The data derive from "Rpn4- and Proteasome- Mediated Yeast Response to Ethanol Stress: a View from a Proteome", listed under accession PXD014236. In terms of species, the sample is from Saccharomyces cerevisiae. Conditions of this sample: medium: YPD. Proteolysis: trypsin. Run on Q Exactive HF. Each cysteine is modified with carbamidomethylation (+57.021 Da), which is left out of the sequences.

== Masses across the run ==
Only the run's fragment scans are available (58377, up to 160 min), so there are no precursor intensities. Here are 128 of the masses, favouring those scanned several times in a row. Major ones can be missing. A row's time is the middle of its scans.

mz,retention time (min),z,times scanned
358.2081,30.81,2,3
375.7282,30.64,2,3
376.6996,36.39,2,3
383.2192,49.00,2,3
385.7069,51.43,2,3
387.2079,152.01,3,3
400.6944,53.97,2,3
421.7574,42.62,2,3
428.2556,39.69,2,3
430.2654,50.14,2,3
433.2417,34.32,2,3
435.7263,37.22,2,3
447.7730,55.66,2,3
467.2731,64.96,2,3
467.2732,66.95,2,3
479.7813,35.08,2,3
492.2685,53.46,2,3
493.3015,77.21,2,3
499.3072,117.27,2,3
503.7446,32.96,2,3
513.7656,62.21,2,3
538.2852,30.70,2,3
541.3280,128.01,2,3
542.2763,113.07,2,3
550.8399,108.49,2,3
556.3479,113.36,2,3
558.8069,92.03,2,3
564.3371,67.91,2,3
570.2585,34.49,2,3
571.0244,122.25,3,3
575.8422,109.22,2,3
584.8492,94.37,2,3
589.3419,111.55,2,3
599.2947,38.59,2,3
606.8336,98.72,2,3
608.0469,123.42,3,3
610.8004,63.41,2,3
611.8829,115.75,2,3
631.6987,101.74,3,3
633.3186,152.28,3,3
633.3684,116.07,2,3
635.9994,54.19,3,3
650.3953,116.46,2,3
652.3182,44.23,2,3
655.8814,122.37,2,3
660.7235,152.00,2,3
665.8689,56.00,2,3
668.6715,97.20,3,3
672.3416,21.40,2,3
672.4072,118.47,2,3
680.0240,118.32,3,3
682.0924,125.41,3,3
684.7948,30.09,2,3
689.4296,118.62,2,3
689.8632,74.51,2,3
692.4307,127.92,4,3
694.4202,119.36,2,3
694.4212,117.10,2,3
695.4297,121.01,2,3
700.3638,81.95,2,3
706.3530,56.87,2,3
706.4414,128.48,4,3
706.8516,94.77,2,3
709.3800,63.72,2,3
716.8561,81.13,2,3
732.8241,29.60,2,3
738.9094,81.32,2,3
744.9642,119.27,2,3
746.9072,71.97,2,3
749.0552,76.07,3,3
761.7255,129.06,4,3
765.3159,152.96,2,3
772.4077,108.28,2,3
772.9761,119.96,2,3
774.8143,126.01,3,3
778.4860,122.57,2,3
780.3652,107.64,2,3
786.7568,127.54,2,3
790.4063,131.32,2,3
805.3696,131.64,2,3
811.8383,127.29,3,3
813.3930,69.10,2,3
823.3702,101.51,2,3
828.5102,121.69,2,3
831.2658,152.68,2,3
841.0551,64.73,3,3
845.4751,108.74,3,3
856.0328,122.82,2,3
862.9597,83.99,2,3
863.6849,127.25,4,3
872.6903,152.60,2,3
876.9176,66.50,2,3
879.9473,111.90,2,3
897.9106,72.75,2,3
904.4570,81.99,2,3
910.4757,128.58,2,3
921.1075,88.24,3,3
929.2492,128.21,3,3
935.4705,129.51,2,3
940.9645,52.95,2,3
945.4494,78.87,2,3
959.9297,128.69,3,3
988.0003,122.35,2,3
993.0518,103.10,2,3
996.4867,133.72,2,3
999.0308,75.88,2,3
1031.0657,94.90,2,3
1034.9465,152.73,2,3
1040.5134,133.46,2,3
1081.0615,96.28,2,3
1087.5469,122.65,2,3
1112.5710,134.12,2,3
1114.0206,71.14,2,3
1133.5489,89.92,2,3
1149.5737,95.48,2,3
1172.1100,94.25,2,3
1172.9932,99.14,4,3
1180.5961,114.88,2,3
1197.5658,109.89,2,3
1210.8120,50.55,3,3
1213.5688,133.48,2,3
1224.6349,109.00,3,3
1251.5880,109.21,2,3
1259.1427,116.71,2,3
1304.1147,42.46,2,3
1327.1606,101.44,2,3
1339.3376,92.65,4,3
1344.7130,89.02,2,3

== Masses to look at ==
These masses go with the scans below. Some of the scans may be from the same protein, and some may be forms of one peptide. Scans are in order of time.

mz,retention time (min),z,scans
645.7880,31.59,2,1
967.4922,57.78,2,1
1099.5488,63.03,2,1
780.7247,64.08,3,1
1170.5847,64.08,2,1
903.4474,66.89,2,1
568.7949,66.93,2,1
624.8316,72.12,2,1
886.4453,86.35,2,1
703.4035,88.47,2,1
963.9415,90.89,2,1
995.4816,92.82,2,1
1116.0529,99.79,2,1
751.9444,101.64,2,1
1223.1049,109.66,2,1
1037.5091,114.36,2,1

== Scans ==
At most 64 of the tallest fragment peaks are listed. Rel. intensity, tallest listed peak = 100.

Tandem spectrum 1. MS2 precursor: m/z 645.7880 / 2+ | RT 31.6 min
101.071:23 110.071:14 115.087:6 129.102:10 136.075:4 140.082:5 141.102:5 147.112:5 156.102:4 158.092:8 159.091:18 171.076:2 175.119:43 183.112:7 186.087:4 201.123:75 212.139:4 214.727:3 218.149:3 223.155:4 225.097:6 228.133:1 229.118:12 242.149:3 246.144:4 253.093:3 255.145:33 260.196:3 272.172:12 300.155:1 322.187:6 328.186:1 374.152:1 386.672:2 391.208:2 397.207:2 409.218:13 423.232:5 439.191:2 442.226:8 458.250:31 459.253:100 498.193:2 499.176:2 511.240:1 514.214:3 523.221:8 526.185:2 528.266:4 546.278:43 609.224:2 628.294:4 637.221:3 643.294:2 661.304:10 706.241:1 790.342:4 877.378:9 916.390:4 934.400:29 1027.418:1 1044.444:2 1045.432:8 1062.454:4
Assignments: 201.12: a(2)+, 175.12: y(1)+, 546.28: y(4)+, 934.40: y(8)+, 101.07: imm(Q), 110.07: imm(H), 409.22: y(3)+, 229.12: b(2)+, 661.30: y(5)+, 877.38: y(7)+, 523.22: y(9)-NH3++, 1045.43: y(9)-NH3+, 158.09: y(1)-NH3+, 322.19: y(2)+, 225.10: internal HS, 916.39: y(8)-H2O+, 790.34: y(6)+, 186.09: internal QG, 528.27: y(4)-H2O+, 1062.45: y(9)+, 253.09: internal DH, 242.15: internal LQ, 1044.44: y(9)-H2O+, 386.67: y(6)-H2O++, 439.19: y(7)++, 391.21: y(3)-H2O+, 643.29: y(5)-H2O+
Peptide candidates:
  DLQGSEDHSFR | near certain, 99%
Protein: Small ribosomal subunit protein eS1A (RPS1A, P33442) (or a close relative)

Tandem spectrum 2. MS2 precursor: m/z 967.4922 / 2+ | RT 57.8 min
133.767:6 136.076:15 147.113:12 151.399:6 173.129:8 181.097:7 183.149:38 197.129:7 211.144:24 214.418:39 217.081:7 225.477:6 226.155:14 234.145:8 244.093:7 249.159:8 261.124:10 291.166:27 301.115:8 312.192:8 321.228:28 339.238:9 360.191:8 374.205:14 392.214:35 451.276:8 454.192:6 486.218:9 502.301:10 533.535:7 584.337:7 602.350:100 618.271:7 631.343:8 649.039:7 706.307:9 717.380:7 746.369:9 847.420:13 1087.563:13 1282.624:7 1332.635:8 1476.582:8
Assignments: 602.35: y(6)+, 183.15: internal PI-CO, 392.21: y(4)+, 321.23: b(3)-H2O+, 291.17: y(3)+, 211.14: internal PI, 136.08: imm(Y), 374.21: y(4)-H2O+, 226.16: b(2)+, 1087.56: y(11)+, 847.42: b(7)+, 147.11: y(1)+, 502.30: b(4)+, 339.24: b(3)+, 486.22: internal PSVSD, 746.37: b(6)+, 1332.64: b(12)+, 631.34: b(5)+, 234.15: y(2)+, 312.19: internal PLT, 717.38: y(7)+, 217.08: internal DT, 584.34: y(6)-H2O+
Peptide candidates:
  KPIYEDTPSVSDPLTGSK | near certain, 99%
Protein: Coatomer subunit alpha (COP1, P53622)

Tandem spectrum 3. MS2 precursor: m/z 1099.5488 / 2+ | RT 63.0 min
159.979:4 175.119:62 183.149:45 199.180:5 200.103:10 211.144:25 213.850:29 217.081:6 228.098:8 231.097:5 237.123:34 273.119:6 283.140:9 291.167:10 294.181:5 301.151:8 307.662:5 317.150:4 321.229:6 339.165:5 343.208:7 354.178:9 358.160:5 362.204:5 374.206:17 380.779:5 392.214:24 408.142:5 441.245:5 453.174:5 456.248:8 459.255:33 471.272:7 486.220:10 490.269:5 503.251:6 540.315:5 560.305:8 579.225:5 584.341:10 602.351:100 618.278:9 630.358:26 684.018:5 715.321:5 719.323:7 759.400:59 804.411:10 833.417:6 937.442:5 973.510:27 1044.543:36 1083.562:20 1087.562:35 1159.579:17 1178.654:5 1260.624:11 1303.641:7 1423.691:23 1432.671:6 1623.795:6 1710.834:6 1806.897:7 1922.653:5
Relative to scan 2, this peptide measures about 264.11 Da heavier. Recurring here: that scan's y(3)+, y(4)+, y(6)+ and y(11)+. Shifted by that mass: that scan's b(2)+ to 490.27 (b(4)+ here).
Assignments: 602.35: y(6)+, 1087.56: y(11)+, 237.12: a(2)+, 392.21: y(4)+, 374.21: y(4)-H2O+, 804.41: y(8)+, 486.22: internal PSVSD, 584.34: y(6)-H2O+, 291.17: y(3)+, 618.28: internal PIYED, 456.25: internal PLTGS, 1806.90: b(16)+, 719.32: internal PIYEDT, 1303.64: y(13)+, 503.25: internal PIYE, 1432.67: y(14)+, 408.14: internal YED, 490.27: b(4)+
Peptide candidates:
  TYKPIYEDTPSVSDPLTGSK | very likely, 85%
  another sequence or form | long shot, 15%
Protein: Coatomer subunit alpha (COP1, P53622)

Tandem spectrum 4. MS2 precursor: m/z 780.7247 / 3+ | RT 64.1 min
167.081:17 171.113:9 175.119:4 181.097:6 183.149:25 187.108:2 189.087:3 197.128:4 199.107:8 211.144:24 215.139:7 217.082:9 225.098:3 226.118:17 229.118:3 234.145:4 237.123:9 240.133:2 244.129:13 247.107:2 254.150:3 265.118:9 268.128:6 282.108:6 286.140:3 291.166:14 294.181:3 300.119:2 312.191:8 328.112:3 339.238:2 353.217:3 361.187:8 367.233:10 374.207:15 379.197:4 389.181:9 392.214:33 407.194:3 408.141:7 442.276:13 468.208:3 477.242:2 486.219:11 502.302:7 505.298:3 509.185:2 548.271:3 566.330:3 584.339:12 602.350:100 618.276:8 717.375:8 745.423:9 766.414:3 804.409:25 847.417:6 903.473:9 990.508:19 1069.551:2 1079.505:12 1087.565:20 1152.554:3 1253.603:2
Compared with scan 3, the neutral mass is about 142.07 Da heavier. The peaks in common include scan 3's y(3)+, y(4)+, y(6)+, y(8)+ and y(11)+.
Assignments: 602.35: y(6)+, 392.21: y(4)+, 804.41: y(8)+, 183.15: internal PI-CO, 211.14: internal PI, 1087.57: y(11)+, 990.51: y(10)+, 226.12: b(3)-H2O+, 374.21: y(4)-H2O+, 291.17: y(3)+, 244.13: b(3)+, 584.34: y(6)-H2O+, 486.22: internal PSVSD, 217.08: internal DT, 903.47: y(9)+, 389.18: b(4)-H2O+, 265.12: internal TY, 171.11: internal TP-CO, 237.12: internal TY-CO, 745.42: b(7)+, 618.28: internal PIYED, 312.19: internal PLT, 717.38: y(7)+, 199.11: internal TP, 408.14: internal YED, 502.30: internal YKPI, 215.14: internal LT, 181.10: internal TP-H2O, 268.13: internal TPS-H2O, 282.11: internal SDP-H2O, 379.20: a(4)+, 234.15: y(2)+, 197.13: internal LT-H2O, 294.18: internal PLT-H2O, 505.30: y(5)+, 189.09: internal DT-CO, 1152.55: b(10)+, 407.19: b(4)+, 286.14: internal TPS, 339.24: internal KPI, 187.11: internal SV, 300.12: internal SDP, 1069.55: y(11)-H2O+, 1253.60: b(11)+, 247.11: internal TY-H2O, 509.19: internal YEDT
Peptide candidates:
  AATYKPIYEDTPSVSDPLTGSK | near certain, 99%
Protein: Coatomer subunit alpha (COP1, P53622)

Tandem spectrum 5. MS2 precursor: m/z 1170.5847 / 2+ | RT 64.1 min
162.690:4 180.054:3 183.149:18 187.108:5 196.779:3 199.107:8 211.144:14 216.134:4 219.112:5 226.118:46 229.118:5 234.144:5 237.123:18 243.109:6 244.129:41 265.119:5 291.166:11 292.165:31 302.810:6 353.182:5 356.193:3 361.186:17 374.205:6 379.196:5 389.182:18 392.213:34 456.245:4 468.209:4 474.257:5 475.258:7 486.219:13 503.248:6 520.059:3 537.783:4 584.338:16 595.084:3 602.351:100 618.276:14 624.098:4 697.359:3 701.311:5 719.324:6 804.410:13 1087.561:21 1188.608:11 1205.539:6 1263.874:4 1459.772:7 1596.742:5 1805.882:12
Same neutral mass as scan 4, at another charge and at about the same time. Recurring here: scan 4's b(3)+, y(2)+, y(3)+, y(4)+, y(6)+, y(8)+ and y(11)+.
Assignments: 602.35: y(6)+, 226.12: b(3)-H2O+, 244.13: b(3)+, 392.21: y(4)+, 292.17: internal YK, 1087.56: y(11)+, 389.18: b(4)-H2O+, 183.15: internal PI-CO, 237.12: internal TY-CO, 584.34: y(6)-H2O+, 211.14: internal PI, 618.28: internal PIYED, 486.22: internal PSVSD, 804.41: y(8)+, 1805.88: y(17)+, 291.17: y(3)+, 1188.61: y(12)+, 199.11: internal TP, 719.32: internal PIYEDT, 374.21: y(4)-H2O+, 503.25: internal PIYE, 234.14: y(2)+, 265.12: internal TY, 187.11: internal SV, 216.13: a(3)+, 456.25: internal PLTGS
Peptide candidates:
  AATYKPIYEDTPSVSDPLTGSK | very likely, 90%
Protein: Coatomer subunit alpha (COP1, P53622)

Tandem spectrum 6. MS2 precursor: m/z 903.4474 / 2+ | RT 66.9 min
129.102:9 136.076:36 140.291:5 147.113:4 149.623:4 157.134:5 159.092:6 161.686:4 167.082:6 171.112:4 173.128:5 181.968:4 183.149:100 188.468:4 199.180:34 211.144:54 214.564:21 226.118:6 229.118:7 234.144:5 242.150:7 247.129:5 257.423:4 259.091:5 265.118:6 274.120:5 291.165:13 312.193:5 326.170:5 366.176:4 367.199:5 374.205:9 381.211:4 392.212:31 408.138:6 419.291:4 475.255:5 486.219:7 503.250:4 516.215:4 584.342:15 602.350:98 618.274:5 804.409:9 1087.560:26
Against scan 2, this peptide measures about 128.09 Da lighter. Shared peaks include that scan's y(1)+, y(2)+, y(3)+, y(4)+, y(6)+ and y(11)+. Shifted by that mass: that scan's b(3)+ to 211.14 (b(2)+ here), b(4)+ to 374.21 (b(3)+ here), b(5)+ to 503.25 (b(4)+ here), b(6)+ to 618.27 (b(5)+ here).
Assignments: 183.15: a(2)+, 602.35: y(6)+, 211.14: b(2)+, 136.08: imm(Y), 392.21: y(4)+, 1087.56: y(11)+, 584.34: y(6)-H2O+, 291.17: y(3)+, 374.21: b(3)+, 129.10: y(1)-H2O+, 804.41: y(8)+, 486.22: internal PSVSD, 408.14: internal YED, 618.27: b(5)+, 312.19: internal PLT, 326.17: internal DPL, 475.26: a(4)+, 234.14: y(2)+, 503.25: b(4)+, 147.11: y(1)+
Peptide candidates:
  PIYEDTPSVSDPLTGSK | very likely, 90%
Protein: Coatomer subunit alpha (COP1, P53622)

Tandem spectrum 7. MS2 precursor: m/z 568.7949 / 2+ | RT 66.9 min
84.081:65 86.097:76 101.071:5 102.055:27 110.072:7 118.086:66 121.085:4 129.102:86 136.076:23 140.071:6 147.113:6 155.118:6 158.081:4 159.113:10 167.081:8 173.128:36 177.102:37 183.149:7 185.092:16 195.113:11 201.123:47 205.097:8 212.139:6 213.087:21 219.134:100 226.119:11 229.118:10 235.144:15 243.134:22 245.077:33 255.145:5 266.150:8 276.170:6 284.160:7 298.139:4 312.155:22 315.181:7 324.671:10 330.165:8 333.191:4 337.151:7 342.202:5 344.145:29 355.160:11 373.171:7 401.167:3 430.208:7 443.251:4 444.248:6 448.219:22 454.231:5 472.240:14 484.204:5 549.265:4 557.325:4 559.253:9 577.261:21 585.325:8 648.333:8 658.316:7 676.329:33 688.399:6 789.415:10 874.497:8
Assignments: 219.13: y(2)+, 86.10: imm(L/I), 118.09: y(1)+, 84.08: imm(K-NH3), 201.12: y(2)-H2O+, 177.10: a(2)+, 245.08: internal DE, 676.33: b(6)+, 344.15: internal DEV, 102.06: imm(E), 448.22: b(4)+, 243.13: internal LE, 577.26: b(5)+, 472.24: internal KDEV, 355.16: internal KDE-H2O, 229.12: internal EV, 789.42: b(7)+, 559.25: b(5)-H2O+, 648.33: a(6)+, 330.17: y(3)-H2O+, 205.10: b(2)+, 430.21: b(4)-H2O+, 315.18: b(3)-H2O+, 658.32: b(6)-H2O+, 373.17: internal KDE, 276.17: internal FK, 342.20: internal EVL, 443.25: y(4)-H2O+, 549.27: a(5)+, 333.19: b(3)+
Peptide candidates:
  GFKDEVLETV | near certain, 99%
Protein: Small ribosomal subunit protein eS1A (RPS1A, P33442) (or a close relative)

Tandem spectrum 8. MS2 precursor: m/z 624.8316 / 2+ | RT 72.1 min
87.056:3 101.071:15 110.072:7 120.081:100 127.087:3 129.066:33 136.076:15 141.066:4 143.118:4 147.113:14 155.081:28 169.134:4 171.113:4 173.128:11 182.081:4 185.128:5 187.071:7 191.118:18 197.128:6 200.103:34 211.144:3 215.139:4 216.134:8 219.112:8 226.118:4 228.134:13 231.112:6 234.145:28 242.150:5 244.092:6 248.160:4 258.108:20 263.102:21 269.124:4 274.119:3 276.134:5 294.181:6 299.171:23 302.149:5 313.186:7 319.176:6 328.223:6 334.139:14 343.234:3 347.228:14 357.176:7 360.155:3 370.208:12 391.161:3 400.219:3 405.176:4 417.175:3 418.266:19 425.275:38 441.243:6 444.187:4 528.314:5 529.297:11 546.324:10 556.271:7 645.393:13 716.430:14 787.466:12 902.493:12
Assignments: 120.08: imm(F), 200.10: b(3)+, 129.07: b(2)+, 234.15: y(2)+, 299.17: internal AVQ, 263.10: internal FD, 258.11: internal DAA, 418.27: y(4)+, 191.12: internal AF-CO, 101.07: a(2)+, 147.11: y(1)+, 716.43: y(7)+, 347.23: y(3)+, 334.14: internal AFD, 645.39: y(6)+, 228.13: internal VQ, 370.21: internal AAVQ, 902.49: y(9)+, 787.47: y(8)+, 529.30: y(5)-NH3+, 546.32: y(5)+, 216.13: y(2)-H2O+, 219.11: internal AF, 357.18: internal DAAV, 313.19: internal QAL, 187.07: internal DA, 528.31: y(5)-H2O+, 185.13: internal AL, 242.15: internal AAV, 276.13: internal GAF, 171.11: internal AV, 444.19: b(5)-H2O+, 143.12: internal AV-CO, 405.18: internal AFDA, 391.16: internal GAFD, 400.22: internal QALS
Peptide candidates:
  AGAFDAAVQALSK | near certain, 99%
Protein: Coatomer subunit alpha (COP1, P53622)

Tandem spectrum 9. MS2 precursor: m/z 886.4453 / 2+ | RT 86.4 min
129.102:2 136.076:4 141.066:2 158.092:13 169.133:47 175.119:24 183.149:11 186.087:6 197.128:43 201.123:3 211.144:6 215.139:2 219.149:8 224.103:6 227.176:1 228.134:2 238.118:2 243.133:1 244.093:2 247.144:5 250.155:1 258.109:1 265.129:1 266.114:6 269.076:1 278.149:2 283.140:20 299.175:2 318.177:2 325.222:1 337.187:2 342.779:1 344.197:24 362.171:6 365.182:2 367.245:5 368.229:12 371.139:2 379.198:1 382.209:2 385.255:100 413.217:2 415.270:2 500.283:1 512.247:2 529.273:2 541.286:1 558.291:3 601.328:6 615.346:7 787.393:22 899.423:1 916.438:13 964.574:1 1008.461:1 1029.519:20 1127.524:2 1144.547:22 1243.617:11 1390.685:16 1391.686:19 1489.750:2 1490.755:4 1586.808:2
Assignments: 385.26: y(3)+, 169.13: internal PV-CO, 197.13: internal PV, 175.12: y(1)+, 344.20: internal PVF, 787.39: y(7)+, 1144.55: y(10)+, 283.14: b(3)+, 1029.52: y(9)+, 1391.69: y(12)+ M+1, 1390.69: y(12)+, 158.09: a(2)+, 916.44: y(8)+, 368.23: y(3)-NH3+, 1243.62: y(11)+, 183.15: internal PL-CO, 219.15: internal VF-CO, 266.11: b(3)-NH3+, 362.17: internal FVD, 601.33: y(5)+, 186.09: b(2)+, 211.14: internal PL, 247.14: internal VF, 367.25: y(3)-H2O+, 558.29: internal PVFVD, 1586.81: y(14)+, 365.18: b(4)-NH3+, 1127.52: y(10)-NH3+, 1489.75: y(13)+, 215.14: internal LE-CO, 529.27: b(5)+, 382.21: b(4)+, 512.25: b(5)-NH3+, 265.13: b(3)-H2O+, 243.13: internal LE, 500.28: y(4)+
Peptide candidates:
  NAPVFVDLEGETDPLR | near certain, 99%
Protein: DNA-directed RNA polymerases I, II, and III subunit RPABC2 (RPO26, P20435)

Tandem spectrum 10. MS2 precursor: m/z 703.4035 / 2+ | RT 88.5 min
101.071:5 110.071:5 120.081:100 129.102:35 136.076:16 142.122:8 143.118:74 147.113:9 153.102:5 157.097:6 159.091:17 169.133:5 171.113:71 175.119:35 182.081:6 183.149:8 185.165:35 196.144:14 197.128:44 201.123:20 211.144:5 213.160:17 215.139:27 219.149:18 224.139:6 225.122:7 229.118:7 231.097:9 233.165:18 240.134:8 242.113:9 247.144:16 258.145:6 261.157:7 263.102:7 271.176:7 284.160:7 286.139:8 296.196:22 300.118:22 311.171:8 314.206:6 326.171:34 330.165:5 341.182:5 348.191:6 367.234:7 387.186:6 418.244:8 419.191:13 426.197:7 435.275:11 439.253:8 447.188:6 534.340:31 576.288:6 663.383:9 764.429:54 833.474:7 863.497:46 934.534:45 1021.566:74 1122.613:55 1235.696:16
Assignments: 120.08: imm(F), 1021.57: y(9)+, 143.12: a(2)+, 171.11: b(2)+, 1122.61: y(10)+, 764.43: y(6)+, 863.50: y(7)+, 934.53: y(8)+, 197.13: internal LT-H2O, 185.17: internal VL-CO, 175.12: y(1)+, 534.34: y(4)+, 215.14: internal LT, 296.20: internal VLT-H2O, 201.12: internal VT, 233.17: internal FL-CO, 219.15: internal VF-CO, 213.16: internal VL, 247.14: internal VF, 1235.70: y(11)+, 435.28: y(3)+, 231.10: internal TE, 663.38: y(5)+, 418.24: y(3)-NH3+, 240.13: internal SAV-H2O, 261.16: internal FL, 229.12: internal EV, 271.18: y(2)-NH3+, 367.23: b(4)-H2O+, 314.21: internal VLT, 258.15: internal SAV, 330.17: internal VTE, 153.10: b(2)-H2O+
Peptide candidates:
  AVLTSAVTEVFLR | near certain, 99%
Protein: Uncharacterized GTP-binding protein YGR210C (YGR210C, P42942)

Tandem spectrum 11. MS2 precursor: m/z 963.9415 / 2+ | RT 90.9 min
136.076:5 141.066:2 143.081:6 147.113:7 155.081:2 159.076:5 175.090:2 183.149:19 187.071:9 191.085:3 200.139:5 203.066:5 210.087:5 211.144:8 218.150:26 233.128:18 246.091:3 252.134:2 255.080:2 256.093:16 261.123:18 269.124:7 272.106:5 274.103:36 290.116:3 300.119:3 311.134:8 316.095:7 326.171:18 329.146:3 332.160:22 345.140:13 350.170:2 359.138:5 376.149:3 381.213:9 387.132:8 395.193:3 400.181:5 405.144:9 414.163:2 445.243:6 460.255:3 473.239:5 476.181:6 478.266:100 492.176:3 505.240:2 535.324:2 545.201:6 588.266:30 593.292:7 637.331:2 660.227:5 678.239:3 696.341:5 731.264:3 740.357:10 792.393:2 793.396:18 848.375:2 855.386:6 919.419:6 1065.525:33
Assignments: 478.27: y(4)+, 274.10: b(3)+, 1065.53: y(9)+, 588.27: internal PIDFD, 218.15: y(2)+, 332.16: internal PYA, 183.15: internal IP-CO, 326.17: internal PID, 233.13: internal PY-CO, 261.12: internal PY, 256.09: b(3)-H2O+, 345.14: internal ASDA, 740.36: y(6)+, 187.07: b(2)+, 405.14: b(4)+, 381.21: y(3)+, 211.14: internal IP, 387.13: b(4)-H2O+, 593.29: y(5)+, 147.11: y(1)+, 855.39: y(7)+, 476.18: b(5)+, 919.42: y(17)-H2O++, 545.20: b(6)-H2O+, 136.08: imm(Y), 200.14: y(2)-H2O+, 203.07: internal DS, 473.24: internal PIDF, 660.23: b(7)-H2O+, 159.08: a(2)+, 272.11: internal SMA-H2O, 376.15: internal DPY, 678.24: b(7)+, 731.26: b(8)-H2O+, 460.26: y(4)-H2O+, 290.12: internal SMA
Peptide candidates:
  ADSMASDAIPIDFDPYAK | near certain, 99%
Protein: Coatomer subunit alpha (COP1, P53622)

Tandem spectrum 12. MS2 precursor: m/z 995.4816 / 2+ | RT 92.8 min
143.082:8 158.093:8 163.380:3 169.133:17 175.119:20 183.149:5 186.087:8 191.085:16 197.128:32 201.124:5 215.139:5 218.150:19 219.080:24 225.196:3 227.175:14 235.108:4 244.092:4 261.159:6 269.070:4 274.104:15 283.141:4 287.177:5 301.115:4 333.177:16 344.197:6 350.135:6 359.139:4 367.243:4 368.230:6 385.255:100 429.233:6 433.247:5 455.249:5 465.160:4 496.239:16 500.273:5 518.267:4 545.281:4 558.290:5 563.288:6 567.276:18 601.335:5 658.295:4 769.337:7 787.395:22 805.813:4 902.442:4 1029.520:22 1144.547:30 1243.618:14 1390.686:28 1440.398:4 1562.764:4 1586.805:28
Relative to scan 9, this peptide measures about 218.07 Da heavier. Recurring here: that scan's y(3)+, y(5)+, y(7)+, y(9)+, y(10)+, y(11)+, y(12)+ and y(14)+.
Assignments: 385.26: y(3)+, 197.13: internal PV, 1144.55: y(10)+, 1390.69: y(12)+, 1586.81: y(14)+, 219.08: b(2)+, 1029.52: y(9)+, 787.40: y(7)+, 175.12: y(1)+, 169.13: internal PV-CO, 191.09: a(2)+, 1243.62: y(11)+, 186.09: internal NA, 158.09: y(1)-NH3+, 368.23: y(3)-NH3+, 344.20: internal PVF, 601.34: y(5)+, 558.29: internal PVFVD, 283.14: internal NAP, 367.24: y(3)-H2O+
Peptide candidates:
  SMNAPVFVDLEGETDPLR | near certain, 99%
Protein: DNA-directed RNA polymerases I, II, and III subunit RPABC2 (RPO26, P20435)

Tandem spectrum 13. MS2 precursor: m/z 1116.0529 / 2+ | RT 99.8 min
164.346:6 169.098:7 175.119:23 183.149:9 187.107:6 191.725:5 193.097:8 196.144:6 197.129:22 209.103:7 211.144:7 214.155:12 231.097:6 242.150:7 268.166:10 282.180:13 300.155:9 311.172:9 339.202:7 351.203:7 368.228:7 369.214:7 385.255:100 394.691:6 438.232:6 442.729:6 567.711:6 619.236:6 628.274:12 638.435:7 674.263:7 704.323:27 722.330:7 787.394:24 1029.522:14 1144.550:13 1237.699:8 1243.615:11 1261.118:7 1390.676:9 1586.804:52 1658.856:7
Compared with scan 12, this peptide measures about 241.14 Da heavier. Shared peaks include scan 12's y(1)+, y(3)+, y(7)+, y(9)+, y(10)+, y(11)+, y(12)+ and y(14)+.
Assignments: 385.26: y(3)+, 1586.80: y(14)+, 787.39: y(7)+, 175.12: y(1)+, 197.13: internal PV, 1029.52: y(9)+, 1144.55: y(10)+, 628.27: b(6)-NH3+, 214.16: a(2)+, 1243.62: y(11)+, 268.17: internal APV, 300.16: internal LEG, 183.15: internal PL-CO, 311.17: b(3)-H2O+, 1390.68: y(12)+, 242.15: b(2)+, 211.14: internal PL, 169.10: internal AP, 368.23: y(3)-NH3+, 231.10: internal ET
Peptide candidates:
  QISMNAPVFVDLEGETDPLR | very likely, 90%
Protein: DNA-directed RNA polymerases I, II, and III subunit RPABC2 (RPO26, P20435)

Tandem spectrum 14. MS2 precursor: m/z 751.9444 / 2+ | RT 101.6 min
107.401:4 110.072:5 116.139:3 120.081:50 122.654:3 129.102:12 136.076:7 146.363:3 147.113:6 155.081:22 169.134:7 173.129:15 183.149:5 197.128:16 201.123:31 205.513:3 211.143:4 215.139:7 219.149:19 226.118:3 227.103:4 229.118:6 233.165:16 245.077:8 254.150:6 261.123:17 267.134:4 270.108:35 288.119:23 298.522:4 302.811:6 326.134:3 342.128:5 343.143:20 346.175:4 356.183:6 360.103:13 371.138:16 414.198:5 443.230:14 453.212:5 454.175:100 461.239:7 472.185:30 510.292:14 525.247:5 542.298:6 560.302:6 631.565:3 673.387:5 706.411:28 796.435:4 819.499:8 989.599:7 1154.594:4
Assignments: 270.11: b(3)-H2O+, 706.41: y(6)+, 288.12: b(3)+, 155.08: b(2)-H2O+, 510.29: y(4)+, 129.10: y(1)-H2O+, 819.50: y(7)+, 136.08: imm(Y), 989.60: y(9)+, 461.24: internal PVYT, 147.11: y(1)+
Peptide candidates:
  ATDILGLIPVYTVK | very likely, 90%
Protein: Uncharacterized GTP-binding protein YGR210C (YGR210C, P42942)

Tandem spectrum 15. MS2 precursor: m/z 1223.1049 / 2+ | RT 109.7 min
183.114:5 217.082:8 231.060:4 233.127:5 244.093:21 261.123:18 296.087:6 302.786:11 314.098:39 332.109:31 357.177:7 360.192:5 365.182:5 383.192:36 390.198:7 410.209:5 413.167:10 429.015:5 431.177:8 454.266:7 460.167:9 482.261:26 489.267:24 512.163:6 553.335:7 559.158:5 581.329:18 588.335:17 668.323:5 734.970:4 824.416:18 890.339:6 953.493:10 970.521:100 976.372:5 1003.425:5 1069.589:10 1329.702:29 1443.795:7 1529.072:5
Assignments: 970.52: y(9)+, 314.10: b(3)-H2O+, 383.19: internal PGLD, 332.11: b(3)+, 1329.70: y(12)+, 482.26: internal PGLDV, 489.27: y(4)+, 244.09: internal DQ, 581.33: internal PGLDVV, 261.12: internal PY, 588.34: y(5)+, 953.49: y(9)-NH3+, 413.17: b(4)-H2O+, 1069.59: y(10)+, 460.17: internal SEDQ, 217.08: internal DT, 431.18: b(4)+, 357.18: internal DQI, 390.20: y(3)+, 890.34: b(8)+, 1003.43: b(9)+, 233.13: internal PY-CO, 360.19: internal PYV, 231.06: b(2)+
Peptide candidates:
  DDTVSEDQILPYVPGLDVVNEK | near certain, 99%
Protein: Coatomer subunit alpha (COP1, P53622)

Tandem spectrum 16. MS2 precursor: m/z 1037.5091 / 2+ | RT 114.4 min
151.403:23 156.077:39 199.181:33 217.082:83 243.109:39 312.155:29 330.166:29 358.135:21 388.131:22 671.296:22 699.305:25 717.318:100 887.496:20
Assignments: 717.32: y(6)+, 217.08: b(2)+, 243.11: y(2)+, 156.08: y(1)+, 330.17: b(3)+, 312.16: b(3)-H2O+, 699.31: y(6)-H2O+, 358.14: y(3)+
Peptide candidates:
  SEIIDTVTQIWAPYVDSH | very likely, 90%
Protein: Pantoate--beta-alanine ligase (PAN6, P40459)

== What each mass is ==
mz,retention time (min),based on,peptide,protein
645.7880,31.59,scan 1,DLQGSEDHSFR,RPS1A (or a close relative)
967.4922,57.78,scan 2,KPIYEDTPSVSDPLTGSK,COP1
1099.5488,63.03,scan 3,TYKPIYEDTPSVSDPLTGSK,COP1
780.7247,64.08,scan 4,AATYKPIYEDTPSVSDPLTGSK,COP1
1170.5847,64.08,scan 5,AATYKPIYEDTPSVSDPLTGSK,COP1
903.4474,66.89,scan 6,PIYEDTPSVSDPLTGSK,COP1
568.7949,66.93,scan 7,GFKDEVLETV,RPS1A (or a close relative)
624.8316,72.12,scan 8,AGAFDAAVQALSK,COP1
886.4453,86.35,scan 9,NAPVFVDLEGETDPLR,RPO26
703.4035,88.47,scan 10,AVLTSAVTEVFLR,YGR210C
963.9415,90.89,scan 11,ADSMASDAIPIDFDPYAK,COP1
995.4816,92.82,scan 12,SMNAPVFVDLEGETDPLR,RPO26
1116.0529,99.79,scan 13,QISMNAPVFVDLEGETDPLR,RPO26
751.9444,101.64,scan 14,ATDILGLIPVYTVK,YGR210C
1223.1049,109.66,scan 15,DDTVSEDQILPYVPGLDVVNEK,COP1
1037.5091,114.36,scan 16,SEIIDTVTQIWAPYVDSH,PAN6

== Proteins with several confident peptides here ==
- Scans 1 and 7: 2 peptides of Small ribosomal subunit protein eS1A (RPS1A, P33442). These scans cover residues 72-82 and 246-255 of its 255 residues. Each could also come from a close relative.
- Scans 2, 3, 4, 5, 6, 8, 11 and 15: 7 peptides of Coatomer subunit alpha (COP1, P53622). These scans cover residues 917-929, 972-993, 1129-1146 and 1151-1172 of its 1201 residues.
- Scans 9, 12 and 13: 3 peptides of DNA-directed RNA polymerases I, II, and III subunit RPABC2 (RPO26, P20435). These scans cover residues 100-119 of its 155 residues.
- Scans 10 and 14: 2 peptides of Uncharacterized GTP-binding protein YGR210C (YGR210C, P42942). These scans cover residues 251-263 and 324-337 of its 411 residues.